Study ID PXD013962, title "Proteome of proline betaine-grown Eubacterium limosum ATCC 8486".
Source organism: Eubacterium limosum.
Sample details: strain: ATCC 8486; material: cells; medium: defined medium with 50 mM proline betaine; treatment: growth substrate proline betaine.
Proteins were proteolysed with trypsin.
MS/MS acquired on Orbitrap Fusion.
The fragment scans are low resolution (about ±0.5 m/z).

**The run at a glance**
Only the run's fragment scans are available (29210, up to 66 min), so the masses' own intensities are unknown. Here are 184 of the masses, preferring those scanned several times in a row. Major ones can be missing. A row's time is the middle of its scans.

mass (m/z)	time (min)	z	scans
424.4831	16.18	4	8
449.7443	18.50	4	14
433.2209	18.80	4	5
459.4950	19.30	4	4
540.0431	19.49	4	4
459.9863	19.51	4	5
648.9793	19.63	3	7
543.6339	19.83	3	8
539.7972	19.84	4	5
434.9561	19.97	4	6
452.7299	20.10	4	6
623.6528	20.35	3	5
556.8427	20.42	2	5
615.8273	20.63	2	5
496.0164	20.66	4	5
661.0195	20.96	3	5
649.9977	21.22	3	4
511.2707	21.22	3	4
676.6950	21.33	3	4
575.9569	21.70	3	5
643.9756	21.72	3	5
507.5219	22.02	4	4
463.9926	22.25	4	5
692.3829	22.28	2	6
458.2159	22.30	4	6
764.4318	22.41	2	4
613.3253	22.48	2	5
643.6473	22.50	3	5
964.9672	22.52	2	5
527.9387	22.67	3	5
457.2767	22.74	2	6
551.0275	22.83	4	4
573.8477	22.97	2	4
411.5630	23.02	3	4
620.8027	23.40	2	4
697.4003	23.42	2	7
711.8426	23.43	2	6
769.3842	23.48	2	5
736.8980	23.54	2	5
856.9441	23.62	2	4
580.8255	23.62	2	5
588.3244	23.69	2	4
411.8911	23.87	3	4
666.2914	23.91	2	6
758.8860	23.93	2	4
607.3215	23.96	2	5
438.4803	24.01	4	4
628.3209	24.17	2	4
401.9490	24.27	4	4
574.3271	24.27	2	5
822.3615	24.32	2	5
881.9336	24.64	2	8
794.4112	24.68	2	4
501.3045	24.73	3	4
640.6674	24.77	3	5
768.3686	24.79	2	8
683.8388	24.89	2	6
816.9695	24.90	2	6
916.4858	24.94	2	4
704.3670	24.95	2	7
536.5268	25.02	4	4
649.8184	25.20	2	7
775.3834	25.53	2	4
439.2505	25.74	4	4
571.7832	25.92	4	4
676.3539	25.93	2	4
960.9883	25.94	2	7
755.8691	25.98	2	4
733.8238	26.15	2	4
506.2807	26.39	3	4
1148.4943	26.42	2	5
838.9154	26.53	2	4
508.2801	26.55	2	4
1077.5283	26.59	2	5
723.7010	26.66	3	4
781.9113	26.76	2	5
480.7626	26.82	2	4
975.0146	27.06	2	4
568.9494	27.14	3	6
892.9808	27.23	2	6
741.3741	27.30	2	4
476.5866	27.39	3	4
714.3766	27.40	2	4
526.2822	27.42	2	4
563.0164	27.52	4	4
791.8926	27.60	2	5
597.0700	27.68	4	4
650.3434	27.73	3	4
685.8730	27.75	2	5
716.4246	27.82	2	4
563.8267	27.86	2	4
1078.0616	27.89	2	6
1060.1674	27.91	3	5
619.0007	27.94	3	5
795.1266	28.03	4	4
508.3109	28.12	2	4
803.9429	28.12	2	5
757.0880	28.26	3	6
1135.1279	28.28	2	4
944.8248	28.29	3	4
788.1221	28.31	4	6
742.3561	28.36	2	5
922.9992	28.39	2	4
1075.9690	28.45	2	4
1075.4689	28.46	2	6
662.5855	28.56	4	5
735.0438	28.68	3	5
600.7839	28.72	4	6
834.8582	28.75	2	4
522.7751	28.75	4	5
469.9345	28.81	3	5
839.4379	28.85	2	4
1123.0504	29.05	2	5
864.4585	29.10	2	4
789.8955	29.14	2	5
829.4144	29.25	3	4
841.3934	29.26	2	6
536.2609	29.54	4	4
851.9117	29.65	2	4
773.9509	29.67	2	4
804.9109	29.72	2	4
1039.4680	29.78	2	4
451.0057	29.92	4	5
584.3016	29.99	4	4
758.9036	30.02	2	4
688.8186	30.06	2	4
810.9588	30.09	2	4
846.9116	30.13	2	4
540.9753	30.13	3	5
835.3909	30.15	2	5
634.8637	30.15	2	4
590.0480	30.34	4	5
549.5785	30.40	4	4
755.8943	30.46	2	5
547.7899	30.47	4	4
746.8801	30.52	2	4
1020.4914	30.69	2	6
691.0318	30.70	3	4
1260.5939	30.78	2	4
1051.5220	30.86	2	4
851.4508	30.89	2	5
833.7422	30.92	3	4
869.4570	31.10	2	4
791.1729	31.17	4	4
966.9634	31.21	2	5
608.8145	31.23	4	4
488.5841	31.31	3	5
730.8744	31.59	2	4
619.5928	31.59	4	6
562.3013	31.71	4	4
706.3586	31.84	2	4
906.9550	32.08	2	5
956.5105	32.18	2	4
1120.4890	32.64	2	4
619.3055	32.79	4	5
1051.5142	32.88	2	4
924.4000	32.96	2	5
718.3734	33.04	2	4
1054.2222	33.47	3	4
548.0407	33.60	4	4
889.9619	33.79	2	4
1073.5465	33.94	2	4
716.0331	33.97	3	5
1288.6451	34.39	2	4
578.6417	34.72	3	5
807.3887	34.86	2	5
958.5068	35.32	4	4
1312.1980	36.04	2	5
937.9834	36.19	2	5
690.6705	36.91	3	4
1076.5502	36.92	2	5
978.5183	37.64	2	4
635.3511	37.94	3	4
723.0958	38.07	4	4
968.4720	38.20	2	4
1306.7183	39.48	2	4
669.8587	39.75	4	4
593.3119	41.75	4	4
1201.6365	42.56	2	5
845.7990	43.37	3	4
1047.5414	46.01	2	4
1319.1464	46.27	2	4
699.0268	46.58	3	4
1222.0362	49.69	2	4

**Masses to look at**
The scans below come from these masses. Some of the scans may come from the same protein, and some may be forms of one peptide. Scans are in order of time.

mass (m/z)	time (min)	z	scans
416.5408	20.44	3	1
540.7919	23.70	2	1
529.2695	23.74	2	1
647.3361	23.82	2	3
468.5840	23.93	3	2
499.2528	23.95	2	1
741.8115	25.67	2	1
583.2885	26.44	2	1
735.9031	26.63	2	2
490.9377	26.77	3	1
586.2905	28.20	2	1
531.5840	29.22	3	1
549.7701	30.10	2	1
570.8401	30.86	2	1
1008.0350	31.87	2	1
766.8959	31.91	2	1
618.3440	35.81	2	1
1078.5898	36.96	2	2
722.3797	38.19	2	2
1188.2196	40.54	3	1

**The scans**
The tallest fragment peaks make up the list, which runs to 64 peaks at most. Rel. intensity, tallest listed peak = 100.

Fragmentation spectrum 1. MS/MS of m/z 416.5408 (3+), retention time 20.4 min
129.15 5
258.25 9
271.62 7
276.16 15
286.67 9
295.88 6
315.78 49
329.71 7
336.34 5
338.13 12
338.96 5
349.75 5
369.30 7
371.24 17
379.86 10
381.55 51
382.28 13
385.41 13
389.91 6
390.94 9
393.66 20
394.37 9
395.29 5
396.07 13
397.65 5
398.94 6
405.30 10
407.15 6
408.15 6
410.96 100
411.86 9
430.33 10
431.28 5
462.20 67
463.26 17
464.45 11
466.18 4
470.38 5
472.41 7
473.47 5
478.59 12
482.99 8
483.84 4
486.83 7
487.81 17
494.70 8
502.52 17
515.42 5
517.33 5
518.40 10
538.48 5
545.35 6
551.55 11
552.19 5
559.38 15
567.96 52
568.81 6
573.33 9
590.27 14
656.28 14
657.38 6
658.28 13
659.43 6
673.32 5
Likeliest peptide: LMHYLQGEEK
Confidence: 99%
Also possible: none
Peaks accounted for: 462.20 is y4, 567.96 is y9^2, 393.66 is b6^2, 502.52 is y8^2, 463.26 is y4 13C, 276.16 is y2, 590.27 is y5, 658.28 is b5, 382.28 is b3, 551.55 is b9^2, 405.30 is y3, 486.83 is b8^2, 545.35 is b4, 659.43 is b5 13C, 129.15 is y1-H2O

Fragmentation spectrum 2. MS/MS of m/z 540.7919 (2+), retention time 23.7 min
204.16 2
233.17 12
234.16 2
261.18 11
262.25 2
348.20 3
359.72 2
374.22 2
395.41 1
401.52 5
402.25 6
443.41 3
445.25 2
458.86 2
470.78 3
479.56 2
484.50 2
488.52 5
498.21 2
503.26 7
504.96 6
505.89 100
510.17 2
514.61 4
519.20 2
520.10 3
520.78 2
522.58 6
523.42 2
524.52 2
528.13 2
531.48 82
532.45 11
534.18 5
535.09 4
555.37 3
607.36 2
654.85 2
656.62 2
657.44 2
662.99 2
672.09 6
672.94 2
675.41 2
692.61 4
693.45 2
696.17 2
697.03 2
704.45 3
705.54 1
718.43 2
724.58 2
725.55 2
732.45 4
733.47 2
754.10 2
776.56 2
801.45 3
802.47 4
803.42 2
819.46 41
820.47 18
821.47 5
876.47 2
Likeliest peptide: LFSGTEAGLGK at M+1
Confidence: 99%
Also possible: none
Peaks accounted for: 531.48 is parent-H2O^2, 819.46 is y9, 820.47 is y9 13C, 233.17 is a2, 261.18 is b2, 732.45 is y8, 802.47 is y9-NH3, 348.20 is b3, 801.45 is y9-H2O, 876.47 is b9, 675.41 is y7, 803.42 is y9-NH3 13C, 733.47 is y8 13C

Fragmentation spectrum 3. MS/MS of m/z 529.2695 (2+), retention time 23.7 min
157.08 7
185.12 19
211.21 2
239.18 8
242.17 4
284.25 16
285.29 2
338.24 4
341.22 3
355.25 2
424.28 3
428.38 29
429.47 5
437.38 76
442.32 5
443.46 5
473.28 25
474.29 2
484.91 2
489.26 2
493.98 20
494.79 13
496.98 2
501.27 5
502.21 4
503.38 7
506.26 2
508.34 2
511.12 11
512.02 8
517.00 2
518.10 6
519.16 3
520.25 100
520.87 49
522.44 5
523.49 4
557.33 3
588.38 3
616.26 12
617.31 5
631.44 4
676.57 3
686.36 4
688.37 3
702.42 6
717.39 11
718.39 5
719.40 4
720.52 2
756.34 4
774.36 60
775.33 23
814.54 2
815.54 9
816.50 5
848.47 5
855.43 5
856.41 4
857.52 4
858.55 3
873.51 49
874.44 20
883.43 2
Likeliest peptide: ALVGTDYYR
Confidence: 99%
Also possible: none
Peaks accounted for: 520.25 is parent-H2O^2, 437.38 is y7^2, 774.36 is y6, 873.51 is y7, 428.38 is y7-H2O^2, 775.33 is y6 13C, 493.98 is y8^2, 874.44 is y7 13C, 185.12 is b2, 284.25 is b3, 616.26 is y4, 717.39 is y5, 702.42 is b7-H2O, 442.32 is b5, 501.27 is y3, 617.31 is y4 13C, 718.39 is y5 13C, 338.24 is y2, 756.34 is y6-H2O, 341.22 is b4, 424.28 is b5-H2O, 557.33 is b6, 883.43 is b8

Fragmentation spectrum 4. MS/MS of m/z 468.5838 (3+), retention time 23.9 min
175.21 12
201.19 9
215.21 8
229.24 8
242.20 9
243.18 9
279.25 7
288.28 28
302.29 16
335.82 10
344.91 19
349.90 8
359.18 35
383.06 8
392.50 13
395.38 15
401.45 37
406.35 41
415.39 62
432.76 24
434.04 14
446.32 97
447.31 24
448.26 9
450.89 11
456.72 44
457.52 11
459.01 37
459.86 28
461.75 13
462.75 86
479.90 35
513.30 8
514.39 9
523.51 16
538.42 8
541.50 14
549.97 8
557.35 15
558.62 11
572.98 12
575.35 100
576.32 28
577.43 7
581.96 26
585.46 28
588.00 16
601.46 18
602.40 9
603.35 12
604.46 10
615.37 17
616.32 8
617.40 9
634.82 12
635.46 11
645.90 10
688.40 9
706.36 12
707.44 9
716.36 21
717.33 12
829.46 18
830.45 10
Likeliest peptide: IKEN[Deamidated]ETLESALR
Confidence: 95%
Also possible: none
Peaks accounted for: 575.35 is y5, 446.32 is y4, 462.75 is parent-H2O^3, 415.39 is b7^2, 406.35 is b7-H2O^2, 479.90 is b8^2, 359.18 is y3, 576.32 is y5 13C, 288.28 is y2 or y5^2, 581.96 is y10^2, 447.31 is y4 13C, 716.36 is b6, 344.91 is y6^2, 829.46 is b7, 615.37 is b5 or b11^2, 523.51 is b9^2, 557.35 is y5-H2O, 395.38 is y7^2, 175.21 is y1, 717.33 is b6 13C, 645.90 is y11^2, 830.45 is b7 13C, 242.20 is b2, 514.39 is b9-H2O^2, 688.40 is y6, 549.97 is b10-H2O^2, 349.90 is b6-H2O^2, 279.25 is y5-H2O^2

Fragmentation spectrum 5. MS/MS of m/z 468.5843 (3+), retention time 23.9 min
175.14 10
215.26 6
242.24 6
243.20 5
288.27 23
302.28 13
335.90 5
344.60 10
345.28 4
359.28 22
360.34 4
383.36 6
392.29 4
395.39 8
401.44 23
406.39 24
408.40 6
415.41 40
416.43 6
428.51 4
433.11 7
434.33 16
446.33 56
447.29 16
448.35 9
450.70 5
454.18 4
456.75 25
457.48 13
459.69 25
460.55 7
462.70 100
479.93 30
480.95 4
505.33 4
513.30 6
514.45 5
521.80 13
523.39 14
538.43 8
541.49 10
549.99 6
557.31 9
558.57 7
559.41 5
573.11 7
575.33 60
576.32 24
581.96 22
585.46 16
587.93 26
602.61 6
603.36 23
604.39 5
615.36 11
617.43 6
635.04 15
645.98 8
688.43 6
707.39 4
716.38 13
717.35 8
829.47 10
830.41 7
Same precursor as scan 4 and at about the same time. Recurring here: scan 4's y3, y4, y5, y6, y6^2, y7^2, y10^2 and y11^2.
Likeliest peptide: IKEN[Deamidated]ETLESALR
Confidence: 95%
Also possible: none
Peaks accounted for: 462.70 is parent-H2O^3, 575.33 is y5, 446.33 is y4, 415.41 is b7^2, 479.93 is b8^2, 459.69 is y8^2, 576.32 is y5 13C, 406.39 is b7-H2O^2, 288.27 is y2, 581.96 is y10^2, 359.28 is y3, 447.29 is y4 13C, 523.39 is b9^2, 716.38 is b6, 615.36 is b5 or b11^2, 829.47 is b7, 175.14 is y1, 344.60 is y6^2, 557.31 is y5-H2O, 395.39 is y7^2, 645.98 is y11^2, 717.35 is b6 13C, 830.41 is b7 13C, 242.24 is b2, 688.43 is y6, 360.34 is y3 13C

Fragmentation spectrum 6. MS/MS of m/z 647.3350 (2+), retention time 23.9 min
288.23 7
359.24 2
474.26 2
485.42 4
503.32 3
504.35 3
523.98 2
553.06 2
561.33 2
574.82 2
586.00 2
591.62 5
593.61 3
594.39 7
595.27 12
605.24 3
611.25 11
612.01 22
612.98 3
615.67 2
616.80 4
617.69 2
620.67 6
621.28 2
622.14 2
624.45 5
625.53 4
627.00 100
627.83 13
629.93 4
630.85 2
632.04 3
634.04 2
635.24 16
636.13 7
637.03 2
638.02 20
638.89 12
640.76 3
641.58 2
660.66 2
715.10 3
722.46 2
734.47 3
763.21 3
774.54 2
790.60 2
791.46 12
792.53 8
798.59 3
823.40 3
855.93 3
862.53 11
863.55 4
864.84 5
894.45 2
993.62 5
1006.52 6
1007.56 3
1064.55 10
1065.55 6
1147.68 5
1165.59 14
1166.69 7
Likeliest peptide: KTAMAGVMSEIR
Confidence: 99%
Also possible: none
Peaks accounted for: 635.24 is y5, 1165.59 is y11, 791.46 is y7, 862.53 is y8, 1064.55 is y10, 792.53 is y7 13C, 288.23 is y2, 1166.69 is y11 13C, 636.13 is y5 13C, 1006.52 is b10, 1065.55 is y10 13C, 993.62 is y9, 1147.68 is y11-H2O, 485.42 is b5-H2O, 863.55 is y8 13C, 503.32 is b5, 504.35 is y4, 1007.56 is b10 13C, 734.47 is y6

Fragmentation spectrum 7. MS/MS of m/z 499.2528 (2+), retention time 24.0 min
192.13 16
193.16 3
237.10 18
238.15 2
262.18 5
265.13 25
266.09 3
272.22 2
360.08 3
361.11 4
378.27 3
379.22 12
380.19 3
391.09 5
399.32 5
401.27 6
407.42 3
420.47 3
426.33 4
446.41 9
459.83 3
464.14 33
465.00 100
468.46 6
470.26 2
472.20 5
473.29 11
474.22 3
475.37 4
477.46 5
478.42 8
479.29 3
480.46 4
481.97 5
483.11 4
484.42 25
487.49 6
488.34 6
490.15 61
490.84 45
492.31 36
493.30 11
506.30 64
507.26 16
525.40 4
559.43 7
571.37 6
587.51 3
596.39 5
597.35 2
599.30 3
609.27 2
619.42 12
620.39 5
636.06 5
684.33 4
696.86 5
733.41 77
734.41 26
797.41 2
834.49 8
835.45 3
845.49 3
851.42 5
Likeliest peptide: YTNIPFDK
Confidence: 99%
Also possible: none
Peaks accounted for: 733.41 is y6, 506.30 is y4, 490.15 is parent-H2O^2, 492.31 is b4, 734.41 is y6 13C, 265.13 is b2, 237.10 is a2, 507.26 is y4 13C, 379.22 is b3, 619.42 is y5, 493.30 is b4 13C, 834.49 is y7, 571.37 is b5-H2O, 262.18 is y2, 620.39 is y5 13C, 851.42 is b7, 361.11 is b3-H2O, 835.45 is y7 13C, 380.19 is b3 13C

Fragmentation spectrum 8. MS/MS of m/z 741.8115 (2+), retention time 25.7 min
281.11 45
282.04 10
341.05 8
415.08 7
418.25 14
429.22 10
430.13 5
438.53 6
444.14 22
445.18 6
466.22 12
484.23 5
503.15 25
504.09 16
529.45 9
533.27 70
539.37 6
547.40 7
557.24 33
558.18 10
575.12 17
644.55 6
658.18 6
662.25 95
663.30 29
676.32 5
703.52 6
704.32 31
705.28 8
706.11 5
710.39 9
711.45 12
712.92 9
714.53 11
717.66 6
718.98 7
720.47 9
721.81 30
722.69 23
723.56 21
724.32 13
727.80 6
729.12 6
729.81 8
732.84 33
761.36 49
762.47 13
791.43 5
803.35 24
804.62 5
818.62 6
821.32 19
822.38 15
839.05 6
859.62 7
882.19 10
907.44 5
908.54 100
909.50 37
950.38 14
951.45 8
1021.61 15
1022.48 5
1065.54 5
Likeliest peptide: EDGC[Carbamidomethyl]IFVEN[Deamidated]GEGR
Confidence: 99%
Also possible: none
Peaks accounted for: 908.54 is y8, 662.25 is y6, 533.27 is y5, 761.36 is y7, 909.50 is y8 13C, 732.84 is parent-H2O^2, 557.24 is b5-H2O, 704.32 is b6-H2O, 663.30 is y6 13C, 803.35 is b7-H2O, 444.14 is b4-H2O, 821.32 is b7, 575.12 is b5, 1021.61 is y9, 418.25 is y4, 950.38 is b8, 762.47 is y7 13C, 558.18 is b5-H2O 13C, 705.28 is b6-H2O 13C, 951.45 is b8 13C, 445.18 is b4-H2O 13C, 1065.54 is b9, 1022.48 is y9 13C

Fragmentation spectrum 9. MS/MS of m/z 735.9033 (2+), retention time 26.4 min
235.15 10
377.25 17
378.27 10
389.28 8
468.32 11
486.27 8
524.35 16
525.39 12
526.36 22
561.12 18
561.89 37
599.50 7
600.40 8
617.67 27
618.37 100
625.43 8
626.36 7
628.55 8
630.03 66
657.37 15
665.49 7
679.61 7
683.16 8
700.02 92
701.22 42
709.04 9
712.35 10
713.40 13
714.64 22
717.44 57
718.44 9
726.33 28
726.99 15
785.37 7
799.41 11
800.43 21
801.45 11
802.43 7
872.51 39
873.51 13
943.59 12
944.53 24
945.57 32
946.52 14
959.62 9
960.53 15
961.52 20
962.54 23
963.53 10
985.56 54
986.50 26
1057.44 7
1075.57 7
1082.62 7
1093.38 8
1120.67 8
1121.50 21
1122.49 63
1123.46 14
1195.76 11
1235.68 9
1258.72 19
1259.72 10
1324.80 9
Likeliest peptide: IVSSVISQMHLEK
Confidence: 99%
Also possible: none
Peaks accounted for: 630.03 is y11^2, 985.56 is y8, 872.51 is y7, 945.57 is b9, 986.50 is y8 13C, 526.36 is y4, 1258.72 is y11, 726.99 is parent-H2O^2, 657.37 is y5, 946.52 is b9 13C, 873.51 is y7 13C, 1195.76 is b11, 468.32 is b5-H2O, 1259.72 is y11 13C, 1324.80 is b12, 486.27 is b5, 389.28 is y3, 679.61 is y12^2, 785.37 is y6, 599.50 is b6, 1082.62 is b10

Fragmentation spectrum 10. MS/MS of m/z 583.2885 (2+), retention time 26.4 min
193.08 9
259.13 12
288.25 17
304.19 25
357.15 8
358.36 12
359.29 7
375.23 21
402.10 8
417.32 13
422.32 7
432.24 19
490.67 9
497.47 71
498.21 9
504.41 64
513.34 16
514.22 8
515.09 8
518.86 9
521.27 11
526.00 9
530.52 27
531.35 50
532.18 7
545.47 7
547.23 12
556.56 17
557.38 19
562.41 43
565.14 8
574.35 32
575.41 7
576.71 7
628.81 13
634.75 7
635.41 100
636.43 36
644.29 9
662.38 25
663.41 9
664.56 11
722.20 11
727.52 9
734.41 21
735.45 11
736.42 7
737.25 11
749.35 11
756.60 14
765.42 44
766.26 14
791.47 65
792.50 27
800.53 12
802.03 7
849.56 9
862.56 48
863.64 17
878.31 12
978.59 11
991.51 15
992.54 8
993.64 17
Against scan 6, the neutral mass is about 128.09 Da lighter. The peaks in common include scan 6's y2, y4, y5, y6, y7, y8 and y9. Moved by the same mass: scan 6's b5 to 375.23 (b4 here), b10 to 878.31 (b9 here).
Likeliest peptide: TAMAGVMSEIR
Confidence: 99%
Also possible: none
Peaks accounted for: 635.41 is y5, 497.47 is y9^2, 791.47 is y7, 504.41 is y4, 531.35 is b6, 862.56 is y8, 636.43 is y5 13C, 574.35 is parent-H2O^2, 792.50 is y7 13C, 304.19 is b3, 662.38 is b7, 734.41 is y6, 375.23 is b4, 432.24 is b5, 288.25 is y2, 863.64 is y8 13C, 993.64 is y9, 513.34 is b6-H2O, 991.51 is b10, 417.32 is y3, 878.31 is b9, 735.45 is y6 13C, 749.35 is b8, 663.41 is b7 13C, 644.29 is b7-H2O, 992.54 is b10 13C, 357.15 is b4-H2O, 532.18 is b6 13C

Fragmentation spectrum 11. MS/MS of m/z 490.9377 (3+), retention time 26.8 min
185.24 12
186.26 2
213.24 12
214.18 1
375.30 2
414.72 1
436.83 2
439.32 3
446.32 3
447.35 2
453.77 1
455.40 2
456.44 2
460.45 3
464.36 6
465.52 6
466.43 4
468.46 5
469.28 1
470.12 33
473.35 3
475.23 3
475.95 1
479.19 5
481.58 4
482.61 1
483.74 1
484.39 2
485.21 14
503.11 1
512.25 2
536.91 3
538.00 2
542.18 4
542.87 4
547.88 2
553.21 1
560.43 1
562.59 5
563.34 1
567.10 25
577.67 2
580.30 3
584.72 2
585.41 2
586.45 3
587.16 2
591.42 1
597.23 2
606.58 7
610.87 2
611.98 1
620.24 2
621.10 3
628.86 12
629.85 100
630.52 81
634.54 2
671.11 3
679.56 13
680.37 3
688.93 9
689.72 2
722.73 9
Likeliest peptide: IVSSVISQMHLEK
Confidence: 99%
Also possible: none
Peaks accounted for: 629.85 is y11^2, 485.21 is parent-H2O^3, 679.56 is y12^2, 185.24 is a2, 213.24 is b2, 542.87 is y9^2, 586.45 is y10^2, 473.35 is b9^2

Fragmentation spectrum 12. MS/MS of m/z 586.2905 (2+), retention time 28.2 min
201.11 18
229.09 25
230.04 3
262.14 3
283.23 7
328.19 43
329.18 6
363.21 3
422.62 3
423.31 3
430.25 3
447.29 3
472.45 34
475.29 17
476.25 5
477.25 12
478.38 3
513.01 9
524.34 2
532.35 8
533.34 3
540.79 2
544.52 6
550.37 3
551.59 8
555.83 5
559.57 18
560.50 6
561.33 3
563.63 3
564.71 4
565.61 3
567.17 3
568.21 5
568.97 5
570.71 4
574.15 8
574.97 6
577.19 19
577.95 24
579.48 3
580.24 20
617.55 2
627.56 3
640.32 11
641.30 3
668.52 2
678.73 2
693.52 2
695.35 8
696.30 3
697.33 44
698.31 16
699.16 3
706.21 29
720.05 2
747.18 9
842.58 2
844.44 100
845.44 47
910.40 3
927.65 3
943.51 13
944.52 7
Likeliest peptide: DLVFGYNTSR
Confidence: 99%
Also possible: none
Peaks accounted for: 844.44 is y7, 845.44 is y7 13C, 697.33 is y6, 328.19 is b3, 472.45 is y8^2, 229.09 is b2, 577.19 is parent-H2O^2, 201.11 is a2, 475.29 is b4, 698.31 is y6 13C, 943.51 is y8, 477.25 is y4, 640.32 is y5, 532.35 is b5, 695.35 is b6, 944.52 is y8 13C, 476.25 is b4 13C, 478.38 is y4 13C, 910.40 is b8, 533.34 is b5 13C, 641.30 is y5 13C, 262.14 is y2, 363.21 is y3, 696.30 is b6 13C, 447.29 is a4

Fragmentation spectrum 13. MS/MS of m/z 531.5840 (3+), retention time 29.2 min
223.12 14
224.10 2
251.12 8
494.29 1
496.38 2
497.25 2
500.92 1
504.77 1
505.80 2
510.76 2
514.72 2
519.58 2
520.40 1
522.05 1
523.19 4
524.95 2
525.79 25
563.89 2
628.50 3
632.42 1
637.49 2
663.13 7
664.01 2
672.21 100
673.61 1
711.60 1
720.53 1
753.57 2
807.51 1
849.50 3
Likeliest peptide: SYSEYAFLFNHSK
Confidence: 90%
Also possible: none
Peaks accounted for: 672.21 is y11^2, 525.79 is parent-H2O^3, 223.12 is a2, 251.12 is b2, 628.50 is y10^2

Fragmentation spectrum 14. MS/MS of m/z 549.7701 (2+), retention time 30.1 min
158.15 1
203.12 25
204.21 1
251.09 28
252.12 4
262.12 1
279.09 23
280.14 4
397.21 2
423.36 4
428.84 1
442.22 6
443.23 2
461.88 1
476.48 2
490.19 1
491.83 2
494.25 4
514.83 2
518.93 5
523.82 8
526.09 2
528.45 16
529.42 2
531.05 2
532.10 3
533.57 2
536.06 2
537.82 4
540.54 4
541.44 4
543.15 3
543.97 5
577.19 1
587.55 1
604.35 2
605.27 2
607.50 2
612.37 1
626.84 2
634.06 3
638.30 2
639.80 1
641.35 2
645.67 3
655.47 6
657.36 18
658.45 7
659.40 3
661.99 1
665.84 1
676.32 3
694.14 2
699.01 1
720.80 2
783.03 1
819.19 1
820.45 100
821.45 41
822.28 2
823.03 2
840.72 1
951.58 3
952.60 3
Likeliest peptide: FMYYAYLK
Confidence: 99%
Also possible: none
Peaks accounted for: 820.45 is y6, 821.45 is y6 13C, 251.09 is a2, 279.09 is b2, 657.36 is y5, 658.45 is y5 13C, 442.22 is b3, 423.36 is y3, 494.25 is y4, 952.60 is b7, 951.58 is y7, 676.32 is b5, 605.27 is b4, 443.23 is b3 13C

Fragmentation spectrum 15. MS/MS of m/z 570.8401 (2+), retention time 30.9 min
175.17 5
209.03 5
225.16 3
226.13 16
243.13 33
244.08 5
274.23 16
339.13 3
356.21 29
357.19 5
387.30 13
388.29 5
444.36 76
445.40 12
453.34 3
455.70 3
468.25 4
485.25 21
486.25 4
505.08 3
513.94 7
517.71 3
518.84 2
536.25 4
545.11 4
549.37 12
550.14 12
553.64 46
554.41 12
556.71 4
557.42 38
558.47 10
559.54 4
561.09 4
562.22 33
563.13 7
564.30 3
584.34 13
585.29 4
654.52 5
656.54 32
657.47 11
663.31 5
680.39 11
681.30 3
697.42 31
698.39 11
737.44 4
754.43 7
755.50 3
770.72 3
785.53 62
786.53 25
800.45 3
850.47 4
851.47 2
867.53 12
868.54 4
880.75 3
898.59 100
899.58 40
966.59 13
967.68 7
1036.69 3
Likeliest peptide: NQLEVLGLVR
Confidence: 99%
Also possible: none
Peaks accounted for: 898.59 is y8, 444.36 is y4, 785.53 is y7, 899.58 is y8 13C, 557.42 is y5, 562.22 is parent-H2O^2, 243.13 is b2, 656.54 is y6, 697.42 is b6, 356.21 is b3, 786.53 is y7 13C, 485.25 is b4, 274.23 is y2, 226.13 is b2-NH3, 387.30 is y3, 584.34 is b5, 966.59 is b9, 445.40 is y4 13C, 867.53 is b8, 680.39 is b6-NH3, 657.47 is y6 13C, 698.39 is b6 13C, 558.47 is y5 13C, 967.68 is b9 13C, 754.43 is b7, 513.94 is y9^2, 175.17 is y1, 357.19 is b3 13C, 850.47 is b8-NH3, 585.29 is b5 13C, 468.25 is b4-NH3, 486.25 is b4 13C, 868.54 is b8 13C, 737.44 is b7-NH3, 339.13 is b3-NH3, 681.30 is b6-NH3 13C, 755.50 is b7 13C, 225.16 is b2-H2O, 851.47 is b8-NH3 13C

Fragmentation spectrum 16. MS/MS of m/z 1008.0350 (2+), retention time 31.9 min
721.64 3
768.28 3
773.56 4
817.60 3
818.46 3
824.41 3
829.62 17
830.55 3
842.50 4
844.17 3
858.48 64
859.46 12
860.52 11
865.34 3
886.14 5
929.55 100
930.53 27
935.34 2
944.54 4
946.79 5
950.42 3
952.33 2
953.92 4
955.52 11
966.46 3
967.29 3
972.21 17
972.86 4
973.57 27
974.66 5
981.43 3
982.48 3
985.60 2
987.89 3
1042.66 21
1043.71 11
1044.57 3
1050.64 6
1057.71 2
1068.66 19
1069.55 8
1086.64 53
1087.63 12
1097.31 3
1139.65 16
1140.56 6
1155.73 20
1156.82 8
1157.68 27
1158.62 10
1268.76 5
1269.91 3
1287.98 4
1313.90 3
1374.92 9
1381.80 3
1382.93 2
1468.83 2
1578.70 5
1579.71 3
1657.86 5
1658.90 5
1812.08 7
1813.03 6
Likeliest peptide: TSDQSDLLLIAPASANTIGK
Confidence: 90%
Also possible: none
Peaks accounted for: 929.55 is y10, 858.48 is y9, 1086.64 is b10, 973.57 is b9, 930.53 is y10 13C, 1157.68 is b11, 1042.66 is y11, 1155.73 is y12, 1068.66 is b10-H2O, 1139.65 is b11-H2O, 1087.63 is b10 13C, 859.46 is y9 13C, 955.52 is b9-H2O, 1043.71 is y11 13C, 1158.62 is b11 13C, 1156.82 is y12 13C, 1812.08 is b18, 1813.03 is b18 13C, 1268.76 is y13, 974.66 is b9 13C, 842.50 is b8-H2O, 1269.91 is y13 13C

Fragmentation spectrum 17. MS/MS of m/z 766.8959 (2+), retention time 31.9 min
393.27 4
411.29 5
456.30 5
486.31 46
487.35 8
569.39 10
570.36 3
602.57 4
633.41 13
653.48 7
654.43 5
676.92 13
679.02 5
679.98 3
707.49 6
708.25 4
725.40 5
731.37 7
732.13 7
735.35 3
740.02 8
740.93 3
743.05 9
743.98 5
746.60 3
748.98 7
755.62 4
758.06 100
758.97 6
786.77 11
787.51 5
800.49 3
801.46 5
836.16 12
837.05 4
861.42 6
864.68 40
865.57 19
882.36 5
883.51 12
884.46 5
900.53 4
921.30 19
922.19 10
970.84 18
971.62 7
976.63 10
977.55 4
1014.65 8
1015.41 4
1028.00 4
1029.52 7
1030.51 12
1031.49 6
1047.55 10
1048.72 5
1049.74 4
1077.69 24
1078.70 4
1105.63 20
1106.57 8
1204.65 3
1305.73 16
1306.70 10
Likeliest peptide: QVTVEDDLFPIEK
Confidence: 99%
Also possible: none
Peaks accounted for: 758.06 is parent-H2O^2, 486.31 is y4, 1105.63 is y9, 1305.73 is y11, 633.41 is y5, 1030.51 is b9-NH3, 883.51 is b8-NH3, 976.63 is y8, 1047.55 is b9, 1306.70 is y11 13C, 1106.57 is y9 13C, 487.35 is y4 13C, 653.48 is y11^2, 1029.52 is b9-H2O, 1031.49 is b9-NH3 13C, 1048.72 is b9 13C, 884.46 is b8-NH3 13C, 411.29 is b4-NH3, 787.51 is b7, 977.55 is y8 13C, 900.53 is b8, 746.60 is y6, 1204.65 is y10

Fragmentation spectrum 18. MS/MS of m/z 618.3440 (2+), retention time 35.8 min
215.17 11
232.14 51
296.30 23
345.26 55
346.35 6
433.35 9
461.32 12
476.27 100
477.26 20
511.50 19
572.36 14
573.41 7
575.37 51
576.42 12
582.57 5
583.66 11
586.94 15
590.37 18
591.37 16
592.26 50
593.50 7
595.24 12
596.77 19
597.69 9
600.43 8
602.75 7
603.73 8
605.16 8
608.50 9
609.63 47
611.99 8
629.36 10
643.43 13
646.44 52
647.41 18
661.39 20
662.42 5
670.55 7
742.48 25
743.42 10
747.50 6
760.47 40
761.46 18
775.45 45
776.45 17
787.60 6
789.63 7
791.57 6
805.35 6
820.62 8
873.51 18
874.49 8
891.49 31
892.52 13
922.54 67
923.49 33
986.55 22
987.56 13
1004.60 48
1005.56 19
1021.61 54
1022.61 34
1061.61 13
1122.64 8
Likeliest peptide: ITVFEAVMLGR
Confidence: 99%
Also possible: none
Peaks accounted for: 476.27 is y4, 922.54 is y8, 345.26 is y3, 1021.61 is y9, 646.44 is y6, 232.14 is y2, 575.37 is y5, 1004.60 is b9, 609.63 is parent-H2O^2, 775.45 is y7, 760.47 is b7, 1022.61 is y9 13C, 923.49 is y8 13C, 891.49 is b8, 742.48 is b7-H2O, 296.30 is b3-H2O, 986.55 is b9-H2O, 477.26 is y4 13C, 661.39 is b6, 1005.56 is b9 13C, 511.50 is y9^2, 647.41 is y6 13C, 873.51 is b8-H2O, 761.46 is b7 13C, 590.37 is b5, 776.45 is y7 13C, 572.36 is b5-H2O, 643.43 is b6-H2O, 987.56 is b9-H2O 13C, 892.52 is b8 13C, 1061.61 is b10, 576.42 is y5 13C, 461.32 is b4, 215.17 is b2, 743.42 is b7-H2O 13C, 629.36 is y6-NH3, 433.35 is a4, 874.49 is b8-H2O 13C, 1122.64 is y10, 662.42 is b6 13C

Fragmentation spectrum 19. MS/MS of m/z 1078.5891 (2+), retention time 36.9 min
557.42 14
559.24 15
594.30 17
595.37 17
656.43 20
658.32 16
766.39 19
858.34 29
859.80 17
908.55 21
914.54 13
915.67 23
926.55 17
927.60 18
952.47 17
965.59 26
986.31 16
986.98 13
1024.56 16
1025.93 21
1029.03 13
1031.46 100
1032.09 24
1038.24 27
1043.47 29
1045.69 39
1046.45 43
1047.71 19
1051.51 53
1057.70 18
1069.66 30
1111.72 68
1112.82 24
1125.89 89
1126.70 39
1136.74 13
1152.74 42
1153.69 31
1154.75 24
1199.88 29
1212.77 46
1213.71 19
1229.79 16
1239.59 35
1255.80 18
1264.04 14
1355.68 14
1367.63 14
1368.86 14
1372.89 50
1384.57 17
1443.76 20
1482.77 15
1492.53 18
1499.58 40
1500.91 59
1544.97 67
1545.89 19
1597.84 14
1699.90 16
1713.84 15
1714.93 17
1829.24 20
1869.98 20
Likeliest peptide: NITIGITAC[Carbamidomethyl]TPVDQITGLIR
Confidence: 90%
Also possible: none
Peaks accounted for: 1111.72 is y10, 1544.97 is y14, 1372.89 is y12, 1212.77 is y11, 1045.69 is b10, 1069.66 is parent-H2O^2, 858.34 is y16^2, 1112.82 is y10 13C, 915.67 is y8, 1443.76 is y13, 1545.89 is y14 13C, 1213.71 is y11 13C, 927.60 is b9-NH3, 926.55 is b9-H2O, 1597.84 is b15, 914.54 is y17^2

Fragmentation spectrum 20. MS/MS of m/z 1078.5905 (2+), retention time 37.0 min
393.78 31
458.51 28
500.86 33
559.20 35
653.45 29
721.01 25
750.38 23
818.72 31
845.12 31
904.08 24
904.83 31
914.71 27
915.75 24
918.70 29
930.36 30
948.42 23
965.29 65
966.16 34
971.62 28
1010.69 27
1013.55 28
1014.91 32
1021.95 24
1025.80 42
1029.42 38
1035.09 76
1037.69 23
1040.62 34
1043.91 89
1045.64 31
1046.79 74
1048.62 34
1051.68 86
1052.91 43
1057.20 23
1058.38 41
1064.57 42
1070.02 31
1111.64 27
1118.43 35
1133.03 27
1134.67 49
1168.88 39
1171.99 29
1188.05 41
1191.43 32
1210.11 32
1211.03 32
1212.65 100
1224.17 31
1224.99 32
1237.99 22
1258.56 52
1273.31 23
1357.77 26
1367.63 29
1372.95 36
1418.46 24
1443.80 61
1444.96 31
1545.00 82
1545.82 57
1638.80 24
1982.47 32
The same precursor as scan 19 and at about the same time. The peaks in common include that scan's b10, y10, y11, y12, y13, y14 and y17^2.
Likeliest peptide: NITIGITAC[Carbamidomethyl]TPVDQITGLIR
Confidence: 99%
Also possible: none
Peaks accounted for: 1212.65 is y11, 1545.00 is y14, 965.29 is y18^2, 1443.80 is y13, 1545.82 is y14 13C, 1372.95 is y12, 559.20 is y5, 1070.02 is parent-H2O^2, 1045.64 is b10, 1444.96 is y13 13C, 458.51 is y4, 1111.64 is y10, 914.71 is y17^2, 1021.95 is y19^2

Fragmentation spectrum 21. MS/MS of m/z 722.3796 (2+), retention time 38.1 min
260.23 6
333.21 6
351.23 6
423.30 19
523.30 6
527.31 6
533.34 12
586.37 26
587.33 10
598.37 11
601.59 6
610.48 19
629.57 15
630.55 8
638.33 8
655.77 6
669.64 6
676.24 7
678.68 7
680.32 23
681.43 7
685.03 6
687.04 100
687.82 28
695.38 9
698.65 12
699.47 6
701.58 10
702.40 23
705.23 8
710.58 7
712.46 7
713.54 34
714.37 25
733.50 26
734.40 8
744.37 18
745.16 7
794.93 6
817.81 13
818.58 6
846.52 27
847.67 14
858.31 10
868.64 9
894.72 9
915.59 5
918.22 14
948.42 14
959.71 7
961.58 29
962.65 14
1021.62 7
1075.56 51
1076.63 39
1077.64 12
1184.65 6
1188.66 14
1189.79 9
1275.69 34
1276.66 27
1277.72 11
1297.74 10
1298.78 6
Likeliest peptide: APSLNDLFYYLK
Confidence: 99%
Also possible: none
Peaks accounted for: 687.04 is y11^2, 1075.56 is y8, 1076.63 is y8 13C, 1275.69 is y10, 713.54 is parent-H2O^2, 961.58 is y7, 846.52 is y6, 1276.66 is y10 13C, 586.37 is y4, 733.50 is y5, 423.30 is y3, 962.65 is y7 13C, 1188.66 is y9, 847.67 is y6 13C, 598.37 is b6, 1297.74 is b11, 587.33 is y4 13C, 1189.79 is y9 13C, 734.40 is y5 13C, 638.33 is y10^2, 1021.62 is b9, 1184.65 is b10, 351.23 is b4-H2O, 260.23 is y2, 1298.78 is b11 13C

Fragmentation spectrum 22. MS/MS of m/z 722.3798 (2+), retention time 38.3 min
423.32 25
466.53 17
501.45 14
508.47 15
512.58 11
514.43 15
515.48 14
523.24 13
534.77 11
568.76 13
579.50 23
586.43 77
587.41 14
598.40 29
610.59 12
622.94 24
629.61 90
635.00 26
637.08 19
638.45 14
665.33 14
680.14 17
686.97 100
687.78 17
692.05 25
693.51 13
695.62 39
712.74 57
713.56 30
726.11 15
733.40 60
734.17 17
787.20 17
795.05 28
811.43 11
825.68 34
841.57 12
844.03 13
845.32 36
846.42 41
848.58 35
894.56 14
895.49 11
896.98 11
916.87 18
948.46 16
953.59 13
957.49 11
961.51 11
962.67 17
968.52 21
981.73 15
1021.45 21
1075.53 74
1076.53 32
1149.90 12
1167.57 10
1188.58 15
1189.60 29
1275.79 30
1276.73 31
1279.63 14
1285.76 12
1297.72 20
The same precursor as scan 21 and at about the same time. Shared peaks include that scan's y5, y6, y7, y8, y9, y10, y10^2 and y11^2.
Likeliest peptide: APSLNDLFYYLK
Confidence: 99%
Also possible: none
Peaks accounted for: 686.97 is y11^2, 586.43 is y4, 1075.53 is y8, 733.40 is y5, 846.42 is y6, 1076.53 is y8 13C, 1276.73 is y10 13C, 1275.79 is y10, 598.40 is b6, 423.32 is y3, 1021.45 is b9, 1297.72 is b11, 1188.58 is y9, 587.41 is y4 13C, 638.45 is y10^2, 1279.63 is b11-H2O, 961.51 is y7, 1167.57 is b10-NH3

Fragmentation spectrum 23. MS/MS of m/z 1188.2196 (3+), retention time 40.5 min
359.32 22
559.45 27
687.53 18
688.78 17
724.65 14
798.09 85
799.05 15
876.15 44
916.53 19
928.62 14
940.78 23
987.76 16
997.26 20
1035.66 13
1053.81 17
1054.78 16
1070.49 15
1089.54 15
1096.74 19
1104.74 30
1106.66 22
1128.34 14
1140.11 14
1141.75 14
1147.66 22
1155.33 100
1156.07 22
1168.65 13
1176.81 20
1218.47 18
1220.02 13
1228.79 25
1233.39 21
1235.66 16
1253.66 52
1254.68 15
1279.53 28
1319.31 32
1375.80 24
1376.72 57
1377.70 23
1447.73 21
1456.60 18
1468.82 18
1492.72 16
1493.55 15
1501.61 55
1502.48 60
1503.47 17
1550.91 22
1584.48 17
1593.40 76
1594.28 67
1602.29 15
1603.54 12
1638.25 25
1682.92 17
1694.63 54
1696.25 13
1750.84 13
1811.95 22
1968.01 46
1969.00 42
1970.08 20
Likeliest peptide: unassigned

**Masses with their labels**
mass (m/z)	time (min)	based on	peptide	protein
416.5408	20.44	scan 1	LMHYLQGEEK	ATPase (A0AAC9QXC1)
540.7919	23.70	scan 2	LFSGTEAGLGK at M+1	ATPase (A0AAC9QXC1)
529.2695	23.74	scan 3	ALVGTDYYR	ATPase (A0AAC9QXC1)
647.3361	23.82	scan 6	KTAMAGVMSEIR	rpsU
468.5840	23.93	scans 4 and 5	IKEN[Deamidated]ETLESALR	rpsU
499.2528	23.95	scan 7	YTNIPFDK	ATPase (A0AAC9QXC1)
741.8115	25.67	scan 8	EDGC[Carbamidomethyl]IFVEN[Deamidated]GEGR	Flavoprotein (A0ABT5UQZ3)
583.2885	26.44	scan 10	TAMAGVMSEIR	rpsU
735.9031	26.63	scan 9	IVSSVISQMHLEK	ABC transporter ATP-binding protein (A0ABT5UNB8)
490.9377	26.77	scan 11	IVSSVISQMHLEK	ABC transporter ATP-binding protein (A0ABT5UNB8)
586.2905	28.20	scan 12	DLVFGYNTSR	ABC transporter ATP-binding protein (A0ABT5UNB8)
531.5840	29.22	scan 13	SYSEYAFLFNHSK	ATPase (A0AAC9QXC1)
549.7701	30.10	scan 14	FMYYAYLK	ATPase (A0AAC9QXC1)
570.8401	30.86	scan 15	NQLEVLGLVR	ABC transporter ATP-binding protein (A0ABT5UNB8)
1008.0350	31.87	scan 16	TSDQSDLLLIAPASANTIGK	Flavoprotein (A0ABT5UQZ3)
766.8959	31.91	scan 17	QVTVEDDLFPIEK	ATPase (A0AAC9QXC1)
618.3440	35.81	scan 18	ITVFEAVMLGR	ABC transporter ATP-binding protein (A0ABT5UNB8)
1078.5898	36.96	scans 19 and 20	NITIGITAC[Carbamidomethyl]TPVDQITGLIR	Flavoprotein (A0ABT5UQZ3)
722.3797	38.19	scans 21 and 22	APSLNDLFYYLK	ATPase (A0AAC9QXC1)
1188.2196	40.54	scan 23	no label	-

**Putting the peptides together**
- Scans 1, 2, 3, 7, 13, 14, 17, 21 and 22: 8 peptides of ATPase (B2M23_18755, A0AAC9QXC1). These scans cover residues 32-43, 80-89, 130-137, 150-158, 165-177, 266-278 and 291-309 of its 349 residues.
- Scans 4, 5, 6 and 10: 3 peptides of Small ribosomal subunit protein bS21 (rpsU, A0A0U3GC77). These scans cover residues 6-17 and 22-33 of its 60 residues.
- Scans 8, 16, 19 and 20: 3 peptides of Flavoprotein (PTZ04_13880, A0ABT5UQZ3). These scans cover residues 6-25, 76-95 and 141-153 of its 178 residues.
- Scans 9, 11, 12, 15 and 18: 4 peptides of ABC transporter ATP-binding protein (PTZ04_09180, A0ABT5UNB8). These scans cover residues 6-15, 90-100, 115-127 and 170-179 of its 250 residues.